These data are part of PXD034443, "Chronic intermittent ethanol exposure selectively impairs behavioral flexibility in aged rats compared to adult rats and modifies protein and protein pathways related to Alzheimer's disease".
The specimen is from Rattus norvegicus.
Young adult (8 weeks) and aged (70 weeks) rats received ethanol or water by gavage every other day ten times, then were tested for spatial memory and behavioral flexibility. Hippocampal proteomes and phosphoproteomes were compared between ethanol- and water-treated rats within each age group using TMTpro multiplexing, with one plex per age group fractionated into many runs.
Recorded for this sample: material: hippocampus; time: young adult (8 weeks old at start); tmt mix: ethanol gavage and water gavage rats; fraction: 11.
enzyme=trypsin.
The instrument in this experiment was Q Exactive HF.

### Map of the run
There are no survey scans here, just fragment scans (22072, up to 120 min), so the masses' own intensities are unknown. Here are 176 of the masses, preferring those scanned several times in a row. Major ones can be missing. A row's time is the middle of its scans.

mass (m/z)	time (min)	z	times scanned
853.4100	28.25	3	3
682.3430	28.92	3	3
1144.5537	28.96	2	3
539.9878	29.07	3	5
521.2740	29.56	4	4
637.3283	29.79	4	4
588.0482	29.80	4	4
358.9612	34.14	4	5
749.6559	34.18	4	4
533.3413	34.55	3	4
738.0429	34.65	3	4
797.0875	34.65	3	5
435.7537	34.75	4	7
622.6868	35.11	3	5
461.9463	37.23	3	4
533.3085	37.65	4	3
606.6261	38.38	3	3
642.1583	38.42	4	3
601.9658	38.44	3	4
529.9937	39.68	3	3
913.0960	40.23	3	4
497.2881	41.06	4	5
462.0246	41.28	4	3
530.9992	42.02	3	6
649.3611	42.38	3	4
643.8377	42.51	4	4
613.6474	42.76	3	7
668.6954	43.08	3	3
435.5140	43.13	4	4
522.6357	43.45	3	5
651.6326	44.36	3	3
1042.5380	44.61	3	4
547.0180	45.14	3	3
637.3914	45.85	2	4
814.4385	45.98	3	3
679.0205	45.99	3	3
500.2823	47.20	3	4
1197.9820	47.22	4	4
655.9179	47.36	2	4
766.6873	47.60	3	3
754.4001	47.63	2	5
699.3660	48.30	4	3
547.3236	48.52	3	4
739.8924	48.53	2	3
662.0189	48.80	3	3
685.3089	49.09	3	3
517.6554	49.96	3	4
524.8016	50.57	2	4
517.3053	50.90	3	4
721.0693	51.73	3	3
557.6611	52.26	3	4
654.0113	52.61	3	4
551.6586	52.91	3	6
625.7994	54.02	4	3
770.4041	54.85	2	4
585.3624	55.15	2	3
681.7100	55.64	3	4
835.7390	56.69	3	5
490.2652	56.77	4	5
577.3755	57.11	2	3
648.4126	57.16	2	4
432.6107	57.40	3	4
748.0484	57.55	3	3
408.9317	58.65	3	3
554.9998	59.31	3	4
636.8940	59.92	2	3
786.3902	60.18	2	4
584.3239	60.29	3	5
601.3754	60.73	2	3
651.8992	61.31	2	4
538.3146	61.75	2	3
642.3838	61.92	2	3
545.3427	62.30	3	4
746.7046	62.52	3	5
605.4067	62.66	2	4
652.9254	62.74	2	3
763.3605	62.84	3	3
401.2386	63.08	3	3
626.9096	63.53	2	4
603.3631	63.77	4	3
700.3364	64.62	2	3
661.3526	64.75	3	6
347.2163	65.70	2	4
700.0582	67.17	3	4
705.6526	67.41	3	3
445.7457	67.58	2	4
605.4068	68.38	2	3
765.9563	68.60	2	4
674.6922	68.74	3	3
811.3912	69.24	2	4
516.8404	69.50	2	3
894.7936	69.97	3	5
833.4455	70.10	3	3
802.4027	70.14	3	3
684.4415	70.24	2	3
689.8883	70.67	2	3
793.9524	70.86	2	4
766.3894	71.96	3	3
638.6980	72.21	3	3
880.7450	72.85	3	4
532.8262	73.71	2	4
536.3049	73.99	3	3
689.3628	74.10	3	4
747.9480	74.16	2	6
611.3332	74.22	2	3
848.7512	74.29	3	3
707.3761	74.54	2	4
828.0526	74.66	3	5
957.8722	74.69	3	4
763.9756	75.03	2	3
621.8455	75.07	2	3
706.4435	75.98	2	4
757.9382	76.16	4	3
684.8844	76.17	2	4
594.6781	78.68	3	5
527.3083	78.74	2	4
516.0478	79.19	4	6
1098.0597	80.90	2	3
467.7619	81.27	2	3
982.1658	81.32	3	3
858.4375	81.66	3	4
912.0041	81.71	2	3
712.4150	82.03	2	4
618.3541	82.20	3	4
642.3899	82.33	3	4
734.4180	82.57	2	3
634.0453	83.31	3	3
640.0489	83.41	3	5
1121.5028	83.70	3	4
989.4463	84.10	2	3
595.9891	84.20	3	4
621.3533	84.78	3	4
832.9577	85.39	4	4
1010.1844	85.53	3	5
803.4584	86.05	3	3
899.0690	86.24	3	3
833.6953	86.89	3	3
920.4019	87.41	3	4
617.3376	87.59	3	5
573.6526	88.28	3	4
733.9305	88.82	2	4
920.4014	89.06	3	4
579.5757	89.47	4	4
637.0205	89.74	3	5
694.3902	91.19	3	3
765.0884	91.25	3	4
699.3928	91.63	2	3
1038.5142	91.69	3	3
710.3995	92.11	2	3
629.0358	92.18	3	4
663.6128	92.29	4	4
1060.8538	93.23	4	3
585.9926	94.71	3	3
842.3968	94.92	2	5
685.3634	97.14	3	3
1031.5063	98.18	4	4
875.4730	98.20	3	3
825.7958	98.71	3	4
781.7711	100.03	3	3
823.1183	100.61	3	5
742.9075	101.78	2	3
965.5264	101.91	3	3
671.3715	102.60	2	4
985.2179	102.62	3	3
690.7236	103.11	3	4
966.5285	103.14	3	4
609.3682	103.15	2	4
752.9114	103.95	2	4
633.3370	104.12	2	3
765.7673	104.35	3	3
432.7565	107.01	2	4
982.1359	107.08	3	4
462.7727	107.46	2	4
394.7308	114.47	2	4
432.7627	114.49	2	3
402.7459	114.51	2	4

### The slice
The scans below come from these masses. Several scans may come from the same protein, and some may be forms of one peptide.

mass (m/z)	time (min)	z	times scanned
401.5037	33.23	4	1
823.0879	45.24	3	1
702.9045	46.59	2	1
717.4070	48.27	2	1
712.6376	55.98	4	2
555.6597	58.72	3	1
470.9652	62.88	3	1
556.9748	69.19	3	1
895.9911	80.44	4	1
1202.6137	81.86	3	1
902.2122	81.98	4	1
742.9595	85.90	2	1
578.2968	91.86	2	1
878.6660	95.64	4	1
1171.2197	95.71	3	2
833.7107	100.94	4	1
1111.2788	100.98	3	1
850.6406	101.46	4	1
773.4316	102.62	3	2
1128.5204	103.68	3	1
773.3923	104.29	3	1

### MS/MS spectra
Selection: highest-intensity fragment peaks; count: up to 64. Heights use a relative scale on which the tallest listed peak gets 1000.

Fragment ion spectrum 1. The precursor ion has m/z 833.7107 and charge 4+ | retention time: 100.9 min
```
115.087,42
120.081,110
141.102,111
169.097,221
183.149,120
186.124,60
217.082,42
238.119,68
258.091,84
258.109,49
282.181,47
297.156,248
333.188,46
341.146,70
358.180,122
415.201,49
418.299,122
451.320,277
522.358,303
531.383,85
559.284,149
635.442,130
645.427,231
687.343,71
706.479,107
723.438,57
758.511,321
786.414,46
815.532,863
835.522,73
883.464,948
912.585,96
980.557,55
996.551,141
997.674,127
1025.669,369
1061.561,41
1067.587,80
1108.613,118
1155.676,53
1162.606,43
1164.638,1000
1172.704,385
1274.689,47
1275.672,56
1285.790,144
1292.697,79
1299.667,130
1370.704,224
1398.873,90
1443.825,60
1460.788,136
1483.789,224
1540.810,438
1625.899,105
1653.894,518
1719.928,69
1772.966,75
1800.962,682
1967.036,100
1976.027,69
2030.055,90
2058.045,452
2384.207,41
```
Matches: {"[TMTpro]-IINLGPIM[Oxidation]LISEEQPAQPALPVQPEGTR": "99%"}
Labelled peaks: internal-PA-CO = 141.102 | internal-PA = 169.097 | internal-SE = 217.082 | internal-EQ = 258.109 | internal-PAL = 282.181 | internal-QPA = 297.156 | y3 = 333.188 | internal-PIM[Oxidation] = 358.180 | internal-GPIM[Oxidation] = 415.201 | b1 = 418.299 | b2 = 531.383 | y5 = 559.284 | b3 = 645.427 | y6 = 687.343 | b4 = 758.511 | y7 = 786.414 | b5 = 815.532 | y8 = 883.464 | b6 = 912.585 | y9 = 996.551 | a7 = 997.674 | b7 = 1025.669 | y10 = 1067.587 | b8-NH3 = 1155.676 | y11 = 1164.638 | b8 = 1172.704 | y12-H2O = 1274.689 | y12-NH3 = 1275.672 | b9 = 1285.790 | y12 = 1292.697 | b10 = 1398.873 | y14 = 1460.788

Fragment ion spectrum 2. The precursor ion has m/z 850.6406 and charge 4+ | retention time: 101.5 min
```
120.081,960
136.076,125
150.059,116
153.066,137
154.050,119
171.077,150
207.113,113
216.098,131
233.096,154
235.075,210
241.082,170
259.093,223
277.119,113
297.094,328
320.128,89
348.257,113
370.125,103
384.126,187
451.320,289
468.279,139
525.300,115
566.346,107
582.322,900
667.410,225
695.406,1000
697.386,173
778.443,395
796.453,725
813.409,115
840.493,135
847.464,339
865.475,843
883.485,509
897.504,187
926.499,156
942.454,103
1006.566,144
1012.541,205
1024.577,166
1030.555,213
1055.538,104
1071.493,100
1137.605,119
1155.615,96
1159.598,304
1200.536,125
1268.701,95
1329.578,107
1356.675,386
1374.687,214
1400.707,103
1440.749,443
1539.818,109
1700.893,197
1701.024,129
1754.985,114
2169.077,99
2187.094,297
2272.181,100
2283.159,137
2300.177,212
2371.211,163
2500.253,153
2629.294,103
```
Matches: {"[TMTpro]-YGGITSFENTAIEVDREIAEEEEESM[Oxidation]M": "98%"}
Labelled peaks: F immonium = 120.081 | Y immonium = 136.076 | y1 = 150.059 | internal-NT = 216.098 | y2-CH4SO = 233.096 | internal-SM[Oxidation] = 235.075 | internal-EE-H2O = 241.082 | internal-EE = 259.093 | internal-FE = 277.119 | y2 = 297.094 | y3-CH4SO = 320.128 | y3 = 384.126 | b1 = 468.279 | b2 = 525.300 | b3 = 582.322 | a4 = 667.410 | b4 = 695.406 | b5-H2O = 778.443 | b5 = 796.453 | b6-H2O = 865.475 | b6 = 883.485 | b7-H2O = 1012.541 | b7 = 1030.555 | b8 = 1159.598 | b10-H2O = 1356.675 | b10 = 1374.687 | b17-H2O = 2169.077 | b17 = 2187.094 | a18 = 2272.181 | b18-NH3 = 2283.159 | b18 = 2300.177 | b19 = 2371.211 | b20 = 2500.253 | b21 = 2629.294

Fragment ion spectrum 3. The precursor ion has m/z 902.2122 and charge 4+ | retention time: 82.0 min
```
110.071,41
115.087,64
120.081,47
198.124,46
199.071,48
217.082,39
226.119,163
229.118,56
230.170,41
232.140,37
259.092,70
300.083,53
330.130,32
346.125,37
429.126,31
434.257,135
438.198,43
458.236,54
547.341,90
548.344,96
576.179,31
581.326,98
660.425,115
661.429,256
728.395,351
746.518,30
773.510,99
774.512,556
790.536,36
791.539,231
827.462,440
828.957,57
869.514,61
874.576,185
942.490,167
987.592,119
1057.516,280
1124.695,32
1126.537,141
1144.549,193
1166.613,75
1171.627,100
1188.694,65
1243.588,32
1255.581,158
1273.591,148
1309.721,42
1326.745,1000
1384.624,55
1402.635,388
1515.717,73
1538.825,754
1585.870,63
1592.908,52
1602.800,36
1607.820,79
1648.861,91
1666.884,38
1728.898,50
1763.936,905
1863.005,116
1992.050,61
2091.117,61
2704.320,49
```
Matches: {"[TMTpro]-EFFVDDSEEIVEVPQPDPNQPK[TMTpro]PEGR": "99%"}
Labelled peaks: F immonium = 120.081 | internal-PQ-CO = 198.124 | internal-SE-H2O = 199.071 | internal-SE = 217.082 | internal-PQ = 226.119 | internal-VE = 229.118 | y2 = 232.140 | internal-EE = 259.092 | internal-VDD = 330.130 | internal-SEE = 346.125 | b1 = 434.257 | internal-PQPD = 438.198 | y4 = 458.236 | b2 = 581.326 | b3 = 728.395 | b4 = 827.462 | internal-PNQPK[TMTpro] = 869.514 | b5 = 942.490 | y6 = 987.592 | b6 = 1057.516 | b7-H2O = 1126.537 | b7 = 1144.549 | b8-H2O = 1255.581 | b8 = 1273.591 | y9-NH3 = 1309.721 | y9 = 1326.745 | b9-H2O = 1384.624 | b9 = 1402.635 | b10 = 1515.717 | y11 = 1538.825 | y12-H2O = 1648.861 | y12 = 1666.884 | y13 = 1763.936 | y14 = 1863.005 | y15 = 1992.050 | y16 = 2091.117

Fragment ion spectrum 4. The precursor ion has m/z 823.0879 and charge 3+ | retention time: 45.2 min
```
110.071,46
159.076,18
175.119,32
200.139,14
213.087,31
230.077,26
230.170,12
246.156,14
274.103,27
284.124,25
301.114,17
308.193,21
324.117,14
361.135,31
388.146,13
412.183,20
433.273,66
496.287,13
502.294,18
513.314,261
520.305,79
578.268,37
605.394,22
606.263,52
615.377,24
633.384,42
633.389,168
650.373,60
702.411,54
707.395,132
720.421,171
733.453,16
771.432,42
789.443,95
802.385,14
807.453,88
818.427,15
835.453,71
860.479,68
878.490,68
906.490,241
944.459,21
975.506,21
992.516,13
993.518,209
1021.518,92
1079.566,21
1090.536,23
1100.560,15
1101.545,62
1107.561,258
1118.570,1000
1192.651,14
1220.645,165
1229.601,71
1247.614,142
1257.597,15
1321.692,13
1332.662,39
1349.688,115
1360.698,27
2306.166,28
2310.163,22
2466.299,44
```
Matches: {"[TMTpro]-QSLSSADNLEPDAQGHPVAAR": "99%"}
Labelled peaks: H immonium = 110.071 | internal-SA = 159.076 | y1 = 175.119 | internal-PD = 213.087 | internal-DN = 230.077 | y2 = 246.156 | internal-SAD = 274.103 | internal-PDA = 284.124 | internal-ADN = 301.114 | internal-SSAD = 361.135 | internal-SADN = 388.146 | internal-PDAQ = 412.183 | b1 = 433.273 | y5-NH3 = 496.287 | b2-H2O = 502.294 | y5 = 513.314 | b2 = 520.305 | a3 = 605.394 | internal-PDAQGH = 606.263 | b3-H2O = 615.377 | b3 = 633.389 | y6 = 650.373 | b4-H2O = 702.411 | y7 = 707.395 | b4 = 720.421 | b5-H2O = 789.443 | b5 = 807.453 | y8-NH3 = 818.427 | y8 = 835.453 | b6-H2O = 860.479 | b6 = 878.490 | y9 = 906.490 | b7-H2O = 975.506 | b7 = 993.518 | y10 = 1021.518 | a8 = 1079.566 | b8-NH3 = 1090.536 | y11-H2O = 1100.560 | y11-NH3 = 1101.545 | b8 = 1107.561 | y11 = 1118.570 | a9 = 1192.651 | b9 = 1220.645 | y12-H2O = 1229.601 | y12 = 1247.614 | a10 = 1321.692 | b10-NH3 = 1332.662 | b10 = 1349.688 | y13 = 1360.698

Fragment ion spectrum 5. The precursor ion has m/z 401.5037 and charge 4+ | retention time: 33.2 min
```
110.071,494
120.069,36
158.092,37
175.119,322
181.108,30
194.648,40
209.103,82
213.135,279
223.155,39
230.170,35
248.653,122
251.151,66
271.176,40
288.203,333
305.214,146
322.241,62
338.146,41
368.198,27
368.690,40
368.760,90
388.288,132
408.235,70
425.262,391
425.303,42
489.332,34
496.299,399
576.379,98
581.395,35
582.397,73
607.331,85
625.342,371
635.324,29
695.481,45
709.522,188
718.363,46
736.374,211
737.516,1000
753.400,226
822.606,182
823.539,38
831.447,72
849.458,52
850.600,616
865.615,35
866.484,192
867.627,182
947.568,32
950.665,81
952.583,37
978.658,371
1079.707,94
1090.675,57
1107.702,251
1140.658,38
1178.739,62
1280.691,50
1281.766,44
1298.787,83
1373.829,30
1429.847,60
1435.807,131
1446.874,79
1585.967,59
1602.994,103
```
Matches: {"[TMTpro]-K[TMTpro]LQEAHLR": "99%"}
Labelled peaks: H immonium = 110.071 | y1-NH3 = 158.092 | y1 = 175.119 | internal-AH-CO = 181.108 | internal-AH = 209.103 | y3++ = 213.135 | internal-HL-CO = 223.155 | y4++ = 248.653 | internal-HL = 251.151 | y2-NH3 = 271.176 | y2 = 288.203 | tag ion = 305.214 | internal-EAH = 338.146 | y6-H2O++ = 368.198 | y6-NH3++ = 368.690 | y3-NH3 = 408.235 | y3 = 425.262 | y4 = 496.299 | y5-H2O = 607.331 | y5 = 625.342 | a1 = 709.522 | y6-NH3 = 736.374 | b1 = 737.516 | y6 = 753.400 | a2 = 822.606 | y7-NH3 = 849.458 | b2 = 850.600 | y7 = 866.484 | a3 = 950.665 | b3 = 978.658 | a4 = 1079.707 | b4-NH3 = 1090.675 | b4 = 1107.702 | b5 = 1178.739 | precursor = 1602.994

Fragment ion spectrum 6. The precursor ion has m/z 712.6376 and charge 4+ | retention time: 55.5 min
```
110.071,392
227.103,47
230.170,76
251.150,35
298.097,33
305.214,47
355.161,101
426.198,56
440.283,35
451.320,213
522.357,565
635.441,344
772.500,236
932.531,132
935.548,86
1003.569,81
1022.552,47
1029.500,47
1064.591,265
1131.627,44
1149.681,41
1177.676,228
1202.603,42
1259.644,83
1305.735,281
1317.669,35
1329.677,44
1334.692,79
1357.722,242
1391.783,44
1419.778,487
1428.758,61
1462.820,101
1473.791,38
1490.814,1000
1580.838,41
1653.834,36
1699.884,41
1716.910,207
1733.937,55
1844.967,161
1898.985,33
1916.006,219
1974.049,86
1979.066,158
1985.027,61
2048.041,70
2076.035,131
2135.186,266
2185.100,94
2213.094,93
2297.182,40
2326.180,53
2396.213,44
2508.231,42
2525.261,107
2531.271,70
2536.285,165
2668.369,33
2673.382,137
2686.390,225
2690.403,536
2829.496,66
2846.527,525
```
Matches: no peptide assigned

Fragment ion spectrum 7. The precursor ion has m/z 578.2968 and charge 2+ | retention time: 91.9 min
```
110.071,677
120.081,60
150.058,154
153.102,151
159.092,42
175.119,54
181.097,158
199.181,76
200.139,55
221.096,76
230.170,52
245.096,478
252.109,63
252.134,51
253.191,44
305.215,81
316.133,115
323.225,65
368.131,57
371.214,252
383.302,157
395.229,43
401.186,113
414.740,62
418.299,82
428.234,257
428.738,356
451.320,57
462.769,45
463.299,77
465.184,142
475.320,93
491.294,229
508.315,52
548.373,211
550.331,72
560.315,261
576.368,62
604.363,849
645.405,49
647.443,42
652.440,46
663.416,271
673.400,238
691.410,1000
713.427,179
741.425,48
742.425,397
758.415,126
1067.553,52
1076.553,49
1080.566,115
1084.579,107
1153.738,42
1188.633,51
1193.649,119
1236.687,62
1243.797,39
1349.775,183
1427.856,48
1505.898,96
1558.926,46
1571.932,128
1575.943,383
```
Matches: {"[TMTpro]-WSLPM[Oxidation]AM": "95%"}
Labelled peaks: y1 = 150.058 | W immonium = 159.092 | y2 = 221.096 | tag ion = 305.215 | internal-PM[Oxidation]A = 316.133 | y3 = 368.131 | y4-CH4SO = 401.186 | a1 = 463.299 | y4 = 465.184 | b1 = 491.294 | a2 = 550.331 | b2-H2O = 560.315 | a3 = 663.416 | b3-H2O = 673.400 | b3 = 691.410

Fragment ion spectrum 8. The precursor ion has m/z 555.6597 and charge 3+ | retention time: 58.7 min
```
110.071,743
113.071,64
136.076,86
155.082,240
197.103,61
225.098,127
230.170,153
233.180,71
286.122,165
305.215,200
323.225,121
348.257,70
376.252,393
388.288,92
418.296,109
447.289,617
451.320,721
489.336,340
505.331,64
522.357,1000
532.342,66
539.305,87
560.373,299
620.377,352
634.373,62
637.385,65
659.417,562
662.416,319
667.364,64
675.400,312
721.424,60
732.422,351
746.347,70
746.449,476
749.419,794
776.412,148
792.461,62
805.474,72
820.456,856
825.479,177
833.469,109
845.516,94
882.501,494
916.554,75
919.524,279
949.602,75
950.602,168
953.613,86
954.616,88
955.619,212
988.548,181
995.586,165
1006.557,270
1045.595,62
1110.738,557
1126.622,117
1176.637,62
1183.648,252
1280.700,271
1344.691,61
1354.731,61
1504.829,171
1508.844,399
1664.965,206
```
Matches: {"[TMTpro]-ALMEAVSHAK[TMTpro]": "99%"}
Labelled peaks: H immonium = 110.071 | internal-SH-CO = 197.103 | internal-SH = 225.098 | tag ion = 305.215 | a1 = 348.257 | b1 = 376.252 | y1 = 451.320 | b2 = 489.336 | y2-NH3 = 505.331 | y2 = 522.357 | b3 = 620.377 | y3 = 659.417 | a4 = 721.424 | y4 = 746.449 | b4 = 749.419 | a5 = 792.461 | b5 = 820.456 | y5 = 845.516 | y6 = 916.554 | b6 = 919.524 | b7-H2O = 988.548 | b7 = 1006.557 | y7 = 1045.595 | y8 = 1176.637 | precursor = 1664.965

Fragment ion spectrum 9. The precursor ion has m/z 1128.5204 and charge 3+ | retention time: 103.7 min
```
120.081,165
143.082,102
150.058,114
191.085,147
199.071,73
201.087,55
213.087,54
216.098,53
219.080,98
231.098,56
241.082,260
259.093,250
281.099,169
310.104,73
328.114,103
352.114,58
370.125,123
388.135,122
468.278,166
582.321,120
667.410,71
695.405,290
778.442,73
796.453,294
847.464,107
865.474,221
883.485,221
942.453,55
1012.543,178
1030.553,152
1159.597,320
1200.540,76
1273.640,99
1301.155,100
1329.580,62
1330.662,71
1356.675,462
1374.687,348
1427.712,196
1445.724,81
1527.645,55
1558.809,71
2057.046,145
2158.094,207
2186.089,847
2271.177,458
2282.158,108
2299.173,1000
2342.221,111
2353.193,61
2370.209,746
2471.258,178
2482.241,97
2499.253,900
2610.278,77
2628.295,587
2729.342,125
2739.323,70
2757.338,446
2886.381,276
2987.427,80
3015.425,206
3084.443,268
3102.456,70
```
Relative to scan 2, this peptide measures about 15.99 Da lighter. Shared peaks include scan 2's b3, b4, b5, b6, b7, b8, b10 and y1. Shifted by that mass: scan 2's y2 to 281.099.
Matches: {"[TMTpro]-YGGITSFENTAIEVDREIAEEEEESMM": "99%"}
Labelled peaks: F immonium = 120.081 | y1 = 150.058 | y2 = 281.099 | internal-EEE-H2O = 370.125 | internal-EEE = 388.135 | b1 = 468.278 | b3 = 582.321 | a4 = 667.410 | b4 = 695.405 | b5-H2O = 778.442 | b5 = 796.453 | b6-H2O = 865.474 | b6 = 883.485 | b7-H2O = 1012.543 | b7 = 1030.553 | b8 = 1159.597 | b9 = 1273.640 | b10-H2O = 1356.675 | b10 = 1374.687 | b11-H2O = 1427.712 | b11 = 1445.724 | b12 = 1558.809 | b18-H2O = 2282.158 | b19-H2O = 2353.193 | b20-H2O = 2482.241

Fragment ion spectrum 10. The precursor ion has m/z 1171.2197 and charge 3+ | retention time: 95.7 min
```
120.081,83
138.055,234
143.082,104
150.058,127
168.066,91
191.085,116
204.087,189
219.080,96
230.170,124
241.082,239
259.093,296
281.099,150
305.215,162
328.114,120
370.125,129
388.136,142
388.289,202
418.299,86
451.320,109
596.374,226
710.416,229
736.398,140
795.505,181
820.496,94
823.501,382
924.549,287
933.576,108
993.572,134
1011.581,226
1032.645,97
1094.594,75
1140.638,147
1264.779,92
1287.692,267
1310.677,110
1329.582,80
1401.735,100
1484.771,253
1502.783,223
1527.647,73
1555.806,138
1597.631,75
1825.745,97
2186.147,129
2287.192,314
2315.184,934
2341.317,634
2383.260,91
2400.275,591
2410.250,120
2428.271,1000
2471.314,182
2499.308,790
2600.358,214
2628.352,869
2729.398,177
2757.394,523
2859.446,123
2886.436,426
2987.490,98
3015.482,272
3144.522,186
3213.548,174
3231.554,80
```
Relative to scan 9, this peptide measures about 128.10 Da heavier. Recurring here: that scan's y1 and y2. Shifted by that mass: that scan's b1 to 596.374 (b2 here), b3 to 710.416 (b4 here), b4 to 823.501 (b5 here), b5 to 924.549 (b6 here), b6 to 1011.581 (b7 here).
Matches: {"K[TMTpro]YGGITSFENTAIEVDREIAEEEEESMM": "99%"}
Labelled peaks: F immonium = 120.081 | y1 = 150.058 | internal-SM-CO = 191.085 | internal-SM = 219.080 | internal-EE-H2O = 241.082 | internal-EE = 259.093 | y2 = 281.099 | tag ion = 305.215 | internal-EEE-H2O = 370.125 | internal-EEE = 388.136 | b2 = 596.374 | b4 = 710.416 | a5 = 795.505 | b5 = 823.501 | b6 = 924.549 | b7-H2O = 993.572 | b7 = 1011.581 | b8-H2O = 1140.638 | b9 = 1287.692 | b10 = 1401.735 | b11-H2O = 1484.771 | b11 = 1502.783 | b12-H2O = 1555.806 | y13 = 1597.631 | y15 = 1825.745 | b17 = 2186.147 | a18 = 2287.192 | b18 = 2315.184 | a19 = 2400.275 | b19-H2O = 2410.250 | b19 = 2428.271 | a20 = 2471.314 | b20 = 2499.308 | a21 = 2600.358 | b21 = 2628.352 | a22 = 2729.398 | b22 = 2757.394 | b23 = 2886.436 | a24 = 2987.490 | b24 = 3015.482 | b25 = 3144.522 | b26-H2O = 3213.548 | b26 = 3231.554

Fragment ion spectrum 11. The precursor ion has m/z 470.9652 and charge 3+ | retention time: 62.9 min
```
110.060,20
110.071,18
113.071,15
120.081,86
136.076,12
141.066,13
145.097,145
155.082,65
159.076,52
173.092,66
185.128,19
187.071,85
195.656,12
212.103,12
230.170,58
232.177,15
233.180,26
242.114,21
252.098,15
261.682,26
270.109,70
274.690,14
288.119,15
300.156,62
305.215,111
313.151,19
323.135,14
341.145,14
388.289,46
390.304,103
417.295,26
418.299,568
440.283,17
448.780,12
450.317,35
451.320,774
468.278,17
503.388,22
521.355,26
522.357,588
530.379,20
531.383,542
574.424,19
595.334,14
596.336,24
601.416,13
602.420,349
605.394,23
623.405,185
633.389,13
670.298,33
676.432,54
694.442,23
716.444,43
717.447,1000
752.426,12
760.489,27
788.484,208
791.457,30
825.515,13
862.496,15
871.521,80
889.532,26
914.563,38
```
Matches: {"[TMTpro]-ILADATAK[TMTpro]": "99%"}
Labelled peaks: internal-AT-CO = 145.097 | internal-AT-H2O = 155.082 | internal-AD-CO = 159.076 | internal-AT = 173.092 | internal-LA = 185.128 | internal-AD = 187.071 | y2++ = 261.682 | internal-DAT-H2O = 270.109 | internal-DAT = 288.119 | internal-LAD = 300.156 | tag ion = 305.215 | a1 = 390.304 | b1 = 418.299 | y1 = 451.320 | a2 = 503.388 | y2 = 522.357 | b2 = 531.383 | a3 = 574.424 | b3 = 602.420 | y3-H2O = 605.394 | y3 = 623.405 | y4-H2O = 676.432 | y4 = 694.442 | b4 = 717.447 | a5 = 760.489 | b5 = 788.484 | y5-H2O = 791.457 | y6-H2O = 862.496 | b6-H2O = 871.521 | b6 = 889.532

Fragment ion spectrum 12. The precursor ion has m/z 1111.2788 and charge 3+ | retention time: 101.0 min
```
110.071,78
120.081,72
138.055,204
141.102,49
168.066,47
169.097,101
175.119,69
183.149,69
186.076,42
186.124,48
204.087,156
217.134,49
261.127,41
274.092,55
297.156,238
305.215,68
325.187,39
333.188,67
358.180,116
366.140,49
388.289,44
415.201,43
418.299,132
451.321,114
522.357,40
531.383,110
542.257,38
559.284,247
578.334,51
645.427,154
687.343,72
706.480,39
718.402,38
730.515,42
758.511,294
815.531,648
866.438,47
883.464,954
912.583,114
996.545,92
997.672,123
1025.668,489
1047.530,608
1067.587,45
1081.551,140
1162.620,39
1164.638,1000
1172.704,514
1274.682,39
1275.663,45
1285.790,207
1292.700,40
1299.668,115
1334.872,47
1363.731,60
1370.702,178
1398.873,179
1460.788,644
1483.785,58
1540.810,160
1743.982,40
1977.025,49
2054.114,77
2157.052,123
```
The same neutral mass as scan 1, in a different charge state and at about the same time. Shared peaks include scan 1's y5, y6, y8, y9, y10, y11, y12 and y14.
Matches: {"[TMTpro]-IINLGPIM[Oxidation]LISEEQPAQPALPVQPEGTR": "99%"}
Labelled peaks: internal-PA-CO = 141.102 | internal-PA = 169.097 | y1 = 175.119 | internal-IM[Oxidation] = 261.127 | internal-QPA = 297.156 | tag ion = 305.215 | internal-PVQ = 325.187 | y3 = 333.188 | internal-PIM[Oxidation] = 358.180 | internal-GPIM[Oxidation] = 415.201 | b1 = 418.299 | b2 = 531.383 | y5-NH3 = 542.257 | y5 = 559.284 | internal-PAQPAL = 578.334 | b3 = 645.427 | y6 = 687.343 | a4 = 730.515 | b4 = 758.511 | b5 = 815.531 | y8-NH3 = 866.438 | y8 = 883.464 | b6 = 912.583 | y9 = 996.545 | a7 = 997.672 | b7 = 1025.668 | y10 = 1067.587 | y11 = 1164.638 | b8 = 1172.704 | y12-H2O = 1274.682 | y12-NH3 = 1275.663 | b9 = 1285.790 | y12 = 1292.700 | b10-CH4SO = 1334.872 | y13 = 1363.731 | b10 = 1398.873 | y14 = 1460.788 | b13 = 1743.982

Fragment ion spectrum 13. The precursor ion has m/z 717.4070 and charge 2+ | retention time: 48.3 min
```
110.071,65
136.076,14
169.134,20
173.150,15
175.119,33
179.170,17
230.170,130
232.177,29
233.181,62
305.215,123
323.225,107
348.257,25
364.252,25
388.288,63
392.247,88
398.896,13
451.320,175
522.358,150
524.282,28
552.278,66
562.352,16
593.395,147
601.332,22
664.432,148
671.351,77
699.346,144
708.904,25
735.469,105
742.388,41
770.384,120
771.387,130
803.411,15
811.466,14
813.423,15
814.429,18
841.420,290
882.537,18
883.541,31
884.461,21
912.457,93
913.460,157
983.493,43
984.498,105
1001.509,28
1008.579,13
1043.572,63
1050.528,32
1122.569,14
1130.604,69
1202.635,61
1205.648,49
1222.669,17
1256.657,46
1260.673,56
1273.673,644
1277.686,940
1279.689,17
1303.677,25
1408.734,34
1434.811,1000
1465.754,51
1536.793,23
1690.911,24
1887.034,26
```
Matches: {"[TMTpro]-SC[Carbamidomethyl]FAAAAK[TMTpro]": "99%"}
Labelled peaks: tag ion = 305.215 | a1 = 364.252 | b1 = 392.247 | y1 = 451.320 | y2 = 522.358 | a2 = 524.282 | b2 = 552.278 | y3 = 593.395 | y4 = 664.432 | a3 = 671.351 | b3 = 699.346 | y5 = 735.469 | a4 = 742.388 | b4 = 770.384 | a5 = 813.423 | b5 = 841.420 | y6 = 882.537 | a6 = 884.461 | b6 = 912.457 | b7 = 983.493

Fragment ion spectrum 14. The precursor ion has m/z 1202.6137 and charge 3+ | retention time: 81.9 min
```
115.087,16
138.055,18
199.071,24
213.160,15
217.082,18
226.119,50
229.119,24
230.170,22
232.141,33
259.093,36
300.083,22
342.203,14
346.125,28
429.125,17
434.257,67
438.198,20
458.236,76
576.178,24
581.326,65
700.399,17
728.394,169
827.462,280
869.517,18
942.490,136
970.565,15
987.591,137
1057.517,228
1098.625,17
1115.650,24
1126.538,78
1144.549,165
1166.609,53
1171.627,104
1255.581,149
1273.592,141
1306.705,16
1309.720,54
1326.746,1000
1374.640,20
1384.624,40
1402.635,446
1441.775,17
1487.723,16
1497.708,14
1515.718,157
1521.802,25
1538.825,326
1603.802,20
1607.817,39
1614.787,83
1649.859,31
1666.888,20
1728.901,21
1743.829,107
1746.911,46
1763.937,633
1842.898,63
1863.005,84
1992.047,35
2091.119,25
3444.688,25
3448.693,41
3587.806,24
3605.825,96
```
The same neutral mass as scan 3, in a different charge state and at about the same time. The peaks in common include that scan's y6, y9, y11, y12, y13, y14, y15 and y16.
Matches: {"[TMTpro]-EFFVDDSEEIVEVPQPDPNQPK[TMTpro]PEGR": "99%"}
Labelled peaks: internal-SE-H2O = 199.071 | internal-IV = 213.160 | internal-SE = 217.082 | internal-PQ = 226.119 | internal-VE = 229.119 | y2 = 232.141 | internal-EE = 259.093 | internal-EIV = 342.203 | internal-SEE = 346.125 | b1 = 434.257 | internal-PQPD = 438.198 | y4 = 458.236 | b2 = 581.326 | a3 = 700.399 | b3 = 728.394 | b4 = 827.462 | internal-PNQPK[TMTpro] = 869.517 | b5 = 942.490 | y6-NH3 = 970.565 | y6 = 987.591 | b6 = 1057.517 | y7-NH3 = 1098.625 | y7 = 1115.650 | b7-H2O = 1126.538 | b7 = 1144.549 | b8-H2O = 1255.581 | b8 = 1273.592 | y9-NH3 = 1309.720 | y9 = 1326.746 | a9 = 1374.640 | b9-H2O = 1384.624 | b9 = 1402.635 | y10 = 1441.775 | a10 = 1487.723 | b10-H2O = 1497.708 | b10 = 1515.718 | y11-NH3 = 1521.802 | y11 = 1538.825 | b11 = 1614.787 | y12-NH3 = 1649.859 | y12 = 1666.888 | b12 = 1743.829 | y13-NH3 = 1746.911 | y13 = 1763.937 | b13 = 1842.898 | y14 = 1863.005 | y15 = 1992.047 | y16 = 2091.119 | precursor = 3605.825

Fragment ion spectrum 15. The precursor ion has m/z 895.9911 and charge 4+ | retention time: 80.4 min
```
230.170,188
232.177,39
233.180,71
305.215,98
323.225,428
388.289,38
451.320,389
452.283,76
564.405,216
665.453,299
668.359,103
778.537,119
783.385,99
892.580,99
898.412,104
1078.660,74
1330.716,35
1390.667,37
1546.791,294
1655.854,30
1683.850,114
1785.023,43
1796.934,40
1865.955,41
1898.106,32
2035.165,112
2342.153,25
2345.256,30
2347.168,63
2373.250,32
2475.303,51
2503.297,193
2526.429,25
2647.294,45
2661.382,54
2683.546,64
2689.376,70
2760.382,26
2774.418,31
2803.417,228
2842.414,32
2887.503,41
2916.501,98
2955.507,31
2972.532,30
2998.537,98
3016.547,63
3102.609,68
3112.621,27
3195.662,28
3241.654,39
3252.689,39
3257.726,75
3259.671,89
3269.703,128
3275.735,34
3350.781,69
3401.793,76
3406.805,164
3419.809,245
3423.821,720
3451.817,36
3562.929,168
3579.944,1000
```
Matches: not identified

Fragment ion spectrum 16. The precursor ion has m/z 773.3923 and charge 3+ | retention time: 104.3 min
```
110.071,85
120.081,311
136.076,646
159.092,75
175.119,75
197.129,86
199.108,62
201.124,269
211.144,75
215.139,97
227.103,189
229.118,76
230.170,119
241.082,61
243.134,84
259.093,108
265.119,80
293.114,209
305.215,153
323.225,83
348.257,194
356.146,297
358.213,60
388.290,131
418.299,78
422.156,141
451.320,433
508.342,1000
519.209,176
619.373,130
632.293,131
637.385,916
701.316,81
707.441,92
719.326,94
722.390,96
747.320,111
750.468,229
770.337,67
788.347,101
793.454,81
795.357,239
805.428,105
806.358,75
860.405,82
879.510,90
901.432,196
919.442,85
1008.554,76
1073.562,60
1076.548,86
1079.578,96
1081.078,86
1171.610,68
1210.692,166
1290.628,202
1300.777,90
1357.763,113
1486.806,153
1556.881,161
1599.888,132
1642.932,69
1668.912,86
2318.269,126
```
Matches: {"DLPEEYLSSIYEEIEGK[TMTpro]": "99%"}
Labelled peaks: Y immonium = 136.076 | internal-PE-CO = 199.108 | a2 = 201.124 | internal-LP = 211.144 | internal-EI-CO = 215.139 | internal-PE = 227.103 | b2 = 229.118 | internal-EE-H2O = 241.082 | internal-EI = 243.134 | internal-EE = 259.093 | internal-EY-CO = 265.119 | internal-EY = 293.114 | tag ion = 305.215 | internal-PEE = 356.146 | internal-EEY = 422.156 | y1 = 451.320 | y2 = 508.342 | internal-PEEY = 519.209 | y3-H2O = 619.373 | internal-PEEYL = 632.293 | y3 = 637.385 | a6 = 719.326 | b6 = 747.320 | y4 = 750.468 | b7 = 860.405 | y5 = 879.510 | y6 = 1008.554 | y7 = 1171.610

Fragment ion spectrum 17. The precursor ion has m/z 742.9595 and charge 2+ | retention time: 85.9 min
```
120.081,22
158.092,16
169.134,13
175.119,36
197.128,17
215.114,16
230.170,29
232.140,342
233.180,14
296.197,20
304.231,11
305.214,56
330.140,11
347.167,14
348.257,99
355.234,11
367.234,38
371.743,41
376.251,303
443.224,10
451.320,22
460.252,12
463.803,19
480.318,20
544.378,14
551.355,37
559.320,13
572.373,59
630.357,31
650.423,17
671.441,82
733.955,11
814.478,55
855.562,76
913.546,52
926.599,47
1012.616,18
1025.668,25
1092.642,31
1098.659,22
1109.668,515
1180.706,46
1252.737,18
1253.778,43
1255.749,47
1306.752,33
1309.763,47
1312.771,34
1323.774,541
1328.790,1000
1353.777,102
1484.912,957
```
Matches: {"[TMTpro]-APVVAIAVLDGR": "99%"}
Labelled peaks: y1-NH3 = 158.092 | y1 = 175.119 | y2-NH3 = 215.114 | y2 = 232.140 | internal-PVV = 296.197 | tag ion = 305.214 | y3-NH3 = 330.140 | y3 = 347.167 | a1 = 348.257 | internal-VAIA = 355.234 | internal-PVVA = 367.234 | b1 = 376.251 | y4-NH3 = 443.224 | y4 = 460.252 | internal-PVVAI = 480.318 | a3 = 544.378 | internal-PVVAIA = 551.355 | y5 = 559.320 | b3 = 572.373 | y6 = 630.357 | b4 = 671.441 | precursor-H2O++ = 733.955 | y8 = 814.478 | b6 = 855.562 | y9 = 913.546 | b7 = 926.599 | y10 = 1012.616 | b8 = 1025.668 | y11-NH3 = 1092.642 | y11 = 1109.668 | b10 = 1253.778 | precursor = 1484.912

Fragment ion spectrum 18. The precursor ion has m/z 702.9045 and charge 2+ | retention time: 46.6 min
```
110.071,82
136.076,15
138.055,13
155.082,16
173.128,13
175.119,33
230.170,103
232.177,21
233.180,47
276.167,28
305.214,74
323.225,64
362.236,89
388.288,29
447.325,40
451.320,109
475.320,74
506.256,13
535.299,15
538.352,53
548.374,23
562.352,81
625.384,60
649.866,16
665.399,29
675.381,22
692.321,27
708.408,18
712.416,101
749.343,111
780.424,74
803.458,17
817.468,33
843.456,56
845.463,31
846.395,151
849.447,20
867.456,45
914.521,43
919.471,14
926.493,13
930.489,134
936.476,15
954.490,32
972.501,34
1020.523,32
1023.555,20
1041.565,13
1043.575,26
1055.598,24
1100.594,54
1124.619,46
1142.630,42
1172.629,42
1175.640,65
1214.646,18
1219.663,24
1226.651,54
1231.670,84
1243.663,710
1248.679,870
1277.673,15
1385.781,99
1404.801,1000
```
Matches: {"[TMTpro]-GISMSSSK[TMTpro]": "99%"}
Labelled peaks: tag ion = 305.214 | b1 = 362.236 | a2 = 447.325 | y1 = 451.320 | b2 = 475.320 | y2 = 538.352 | b3 = 562.352 | y3 = 625.384 | b4-H2O = 675.381 | y4 = 712.416 | b5 = 780.424 | y5 = 843.456 | b6-H2O = 849.447 | b6 = 867.456 | a7 = 926.493 | y6 = 930.489 | b7-H2O = 936.476 | b7 = 954.490 | y7 = 1043.575 | precursor = 1404.801

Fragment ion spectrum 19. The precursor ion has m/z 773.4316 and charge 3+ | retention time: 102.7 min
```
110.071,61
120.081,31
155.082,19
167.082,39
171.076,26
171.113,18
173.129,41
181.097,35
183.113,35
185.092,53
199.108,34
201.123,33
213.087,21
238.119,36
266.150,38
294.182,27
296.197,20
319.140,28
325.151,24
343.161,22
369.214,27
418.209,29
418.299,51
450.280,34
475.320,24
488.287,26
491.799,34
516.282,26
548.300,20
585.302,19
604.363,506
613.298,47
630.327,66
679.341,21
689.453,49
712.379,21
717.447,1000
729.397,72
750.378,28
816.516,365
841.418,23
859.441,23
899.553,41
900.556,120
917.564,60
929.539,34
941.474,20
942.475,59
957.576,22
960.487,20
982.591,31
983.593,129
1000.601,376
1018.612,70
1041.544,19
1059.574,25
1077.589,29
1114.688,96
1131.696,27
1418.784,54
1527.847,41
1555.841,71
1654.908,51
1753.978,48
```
Matches: unknown

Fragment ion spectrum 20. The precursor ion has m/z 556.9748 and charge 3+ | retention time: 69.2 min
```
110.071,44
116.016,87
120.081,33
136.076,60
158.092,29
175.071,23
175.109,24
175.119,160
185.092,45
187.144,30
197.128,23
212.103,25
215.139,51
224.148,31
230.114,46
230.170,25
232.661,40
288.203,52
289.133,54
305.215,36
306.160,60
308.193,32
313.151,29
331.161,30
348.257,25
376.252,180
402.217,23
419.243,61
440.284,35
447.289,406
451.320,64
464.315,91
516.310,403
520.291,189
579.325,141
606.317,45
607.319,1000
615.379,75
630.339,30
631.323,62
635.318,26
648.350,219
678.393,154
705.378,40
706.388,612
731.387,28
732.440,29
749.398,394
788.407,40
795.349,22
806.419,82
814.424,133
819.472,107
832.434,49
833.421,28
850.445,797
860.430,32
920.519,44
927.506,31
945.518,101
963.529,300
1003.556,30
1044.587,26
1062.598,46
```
Matches: {"[TMTpro]-AAC[Carbamidomethyl]VLTTQTLMR": "99%"}
Labelled peaks: y1-NH3 = 158.092 | y1 = 175.119 | internal-LT-CO = 187.144 | internal-LT-H2O = 197.128 | internal-TQ-H2O = 212.103 | internal-LT = 215.139 | internal-TQ = 230.114 | y2-NH3 = 289.133 | tag ion = 305.215 | y2 = 306.160 | internal-TTQ-H2O = 313.151 | internal-TTQ = 331.161 | a1 = 348.257 | b1 = 376.252 | y3-NH3 = 402.217 | y3 = 419.243 | b2 = 447.289 | y4 = 520.291 | a3 = 579.325 | b3 = 607.319 | y5-H2O = 630.339 | y5-NH3 = 631.323 | y5 = 648.350 | a4 = 678.393 | b4 = 706.388 | y6-H2O = 731.387 | y6 = 749.398 | b5 = 819.472 | y7-H2O = 832.434 | y7-NH3 = 833.421 | y7 = 850.445 | b6 = 920.519 | y8-H2O = 945.518 | y8 = 963.529 | b7-H2O = 1003.556 | y9-H2O = 1044.587 | y9 = 1062.598

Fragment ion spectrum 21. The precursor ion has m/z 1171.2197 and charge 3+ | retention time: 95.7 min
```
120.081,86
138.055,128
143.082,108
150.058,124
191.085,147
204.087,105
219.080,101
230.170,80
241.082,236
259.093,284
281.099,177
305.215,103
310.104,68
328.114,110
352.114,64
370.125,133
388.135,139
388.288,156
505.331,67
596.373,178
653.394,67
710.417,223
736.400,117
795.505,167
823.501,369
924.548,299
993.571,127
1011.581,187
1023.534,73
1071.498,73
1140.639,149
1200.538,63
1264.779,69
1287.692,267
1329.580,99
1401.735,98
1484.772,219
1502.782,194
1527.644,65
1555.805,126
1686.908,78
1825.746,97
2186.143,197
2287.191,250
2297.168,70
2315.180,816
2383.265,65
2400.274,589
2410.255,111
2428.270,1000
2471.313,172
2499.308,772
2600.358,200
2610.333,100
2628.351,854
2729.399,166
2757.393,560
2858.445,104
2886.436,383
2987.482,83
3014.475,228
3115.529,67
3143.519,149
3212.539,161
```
The same precursor as scan 10 and at about the same time. Recurring here: that scan's b19, b20, b21, b22, b23, y1, y2 and y15.
Matches: {"K[TMTpro]YGGITSFENTAIEVDREIAEEEEESMM": "99%"}
Labelled peaks: F immonium = 120.081 | y1 = 150.058 | internal-SM-CO = 191.085 | internal-SM = 219.080 | internal-EE-H2O = 241.082 | internal-EE = 259.093 | y2 = 281.099 | tag ion = 305.215 | internal-EEE-H2O = 370.125 | internal-EEE = 388.135 | b2 = 596.373 | b3 = 653.394 | b4 = 710.417 | a5 = 795.505 | b5 = 823.501 | b6 = 924.548 | b7-H2O = 993.571 | b7 = 1011.581 | b8-H2O = 1140.639 | b9 = 1287.692 | b10 = 1401.735 | b11-H2O = 1484.772 | b11 = 1502.782 | b12-H2O = 1555.805 | b13 = 1686.908 | y15 = 1825.746 | b17 = 2186.143 | a18 = 2287.191 | b18-H2O = 2297.168 | b18 = 2315.180 | a19 = 2400.274 | b19-H2O = 2410.255 | b19 = 2428.270 | a20 = 2471.313 | b20 = 2499.308 | a21 = 2600.358 | b21-H2O = 2610.333 | b21 = 2628.351 | a22 = 2729.399 | b22 = 2757.393 | a23 = 2858.445 | b23 = 2886.436

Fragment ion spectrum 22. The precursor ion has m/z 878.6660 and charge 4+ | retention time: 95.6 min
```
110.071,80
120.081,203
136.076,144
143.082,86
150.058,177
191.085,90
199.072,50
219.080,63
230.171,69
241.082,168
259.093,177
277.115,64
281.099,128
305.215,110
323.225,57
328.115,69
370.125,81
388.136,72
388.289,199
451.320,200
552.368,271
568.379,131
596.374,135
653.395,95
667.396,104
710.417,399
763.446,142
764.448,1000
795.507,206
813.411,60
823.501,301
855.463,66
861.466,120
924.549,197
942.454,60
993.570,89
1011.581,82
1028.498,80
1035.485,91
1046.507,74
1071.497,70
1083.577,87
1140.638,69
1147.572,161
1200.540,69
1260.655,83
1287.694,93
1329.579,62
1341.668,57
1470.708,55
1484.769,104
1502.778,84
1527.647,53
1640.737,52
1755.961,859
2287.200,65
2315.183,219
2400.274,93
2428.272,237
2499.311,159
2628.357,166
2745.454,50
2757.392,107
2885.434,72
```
Same neutral mass as scan 10, in a different charge state and at about the same time. Recurring here: scan 10's b11, b18, b19, b20, b21, b22, y1 and y2.
Matches: {"K[TMTpro]YGGITSFENTAIEVDREIAEEEEESMM": "99%"}
Labelled peaks: F immonium = 120.081 | Y immonium = 136.076 | y1 = 150.058 | y2 = 281.099 | tag ion = 305.215 | internal-EEE-H2O = 370.125 | internal-EEE = 388.136 | a2 = 568.379 | b2 = 596.374 | b3 = 653.395 | b4 = 710.417 | a5 = 795.507 | b5 = 823.501 | b6 = 924.549 | b7-H2O = 993.570 | b7 = 1011.581 | b8-H2O = 1140.638 | b9 = 1287.694 | b11-H2O = 1484.769 | b11 = 1502.778 | a18 = 2287.200 | b18 = 2315.183 | a19 = 2400.274 | b19 = 2428.272 | b20 = 2499.311 | b21 = 2628.357 | b22 = 2757.392

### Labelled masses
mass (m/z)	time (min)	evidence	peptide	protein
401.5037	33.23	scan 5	[TMTpro]-K[TMTpro]LQEAHLR	Slc6a7
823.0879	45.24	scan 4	[TMTpro]-QSLSSADNLEPDAQGHPVAAR	Arfgef2
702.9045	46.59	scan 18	[TMTpro]-GISMSSSK[TMTpro]	Tln1
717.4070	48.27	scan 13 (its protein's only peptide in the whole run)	[TMTpro]-SC[Carbamidomethyl]FAAAAK[TMTpro]	Ndufaf8 (rests on one peptide)
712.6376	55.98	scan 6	unknown	-
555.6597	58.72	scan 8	[TMTpro]-ALMEAVSHAK[TMTpro]	Arfgef2
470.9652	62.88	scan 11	[TMTpro]-ILADATAK[TMTpro]	Tln1
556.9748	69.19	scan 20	[TMTpro]-AAC[Carbamidomethyl]VLTTQTLMR	Dip2b
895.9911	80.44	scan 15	unknown	-
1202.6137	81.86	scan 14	[TMTpro]-EFFVDDSEEIVEVPQPDPNQPK[TMTpro]PEGR	Dip2b
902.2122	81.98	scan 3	[TMTpro]-EFFVDDSEEIVEVPQPDPNQPK[TMTpro]PEGR	Dip2b
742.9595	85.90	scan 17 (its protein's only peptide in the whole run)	[TMTpro]-APVVAIAVLDGR	Llgl1 (rests on one peptide)
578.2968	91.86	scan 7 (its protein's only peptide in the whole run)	[TMTpro]-WSLPM[Oxidation]AM	Sdhc (rests on one peptide)
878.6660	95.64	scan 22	K[TMTpro]YGGITSFENTAIEVDREIAEEEEESMM	Slc6a7
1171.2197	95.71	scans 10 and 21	K[TMTpro]YGGITSFENTAIEVDREIAEEEEESMM	Slc6a7
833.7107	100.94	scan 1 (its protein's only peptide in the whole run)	[TMTpro]-IINLGPIM[Oxidation]LISEEQPAQPALPVQPEGTR	Pip4p2 (rests on one peptide)
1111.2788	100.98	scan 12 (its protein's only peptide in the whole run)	[TMTpro]-IINLGPIM[Oxidation]LISEEQPAQPALPVQPEGTR	Pip4p2 (rests on one peptide)
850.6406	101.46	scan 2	[TMTpro]-YGGITSFENTAIEVDREIAEEEEESM[Oxidation]M	Slc6a7
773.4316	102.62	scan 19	unknown	-
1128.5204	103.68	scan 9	[TMTpro]-YGGITSFENTAIEVDREIAEEEEESMM	Slc6a7
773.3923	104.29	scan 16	DLPEEYLSSIYEEIEGK[TMTpro]	Arfgef2

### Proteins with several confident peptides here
- Scans 2, 5, 9, 10, 21 and 22: 3 peptides of Sodium-dependent proline transporter (Slc6a7, P28573). These scans cover residues 3-10 and 610-637 of its 637 residues.
- Scans 3, 14 and 20: 2 peptides of Disco-interacting protein 2 homolog B (Dip2b, A0ABK0M0J6). These scans cover residues 291-316 and 1142-1153 of its 1618 residues.
- Scans 4, 8 and 16: 3 peptides of Brefeldin A-inhibited guanine nucleotide-exchange protein 2 (Arfgef2, Q7TSU1). These scans cover residues 352-372, 816-832 and 876-885 of its 1791 residues.
- Scans 11 and 18: 2 peptides of Talin 1 (Tln1, G3V852). These scans cover residues 911-918 and 1356-1363 of its 2590 residues.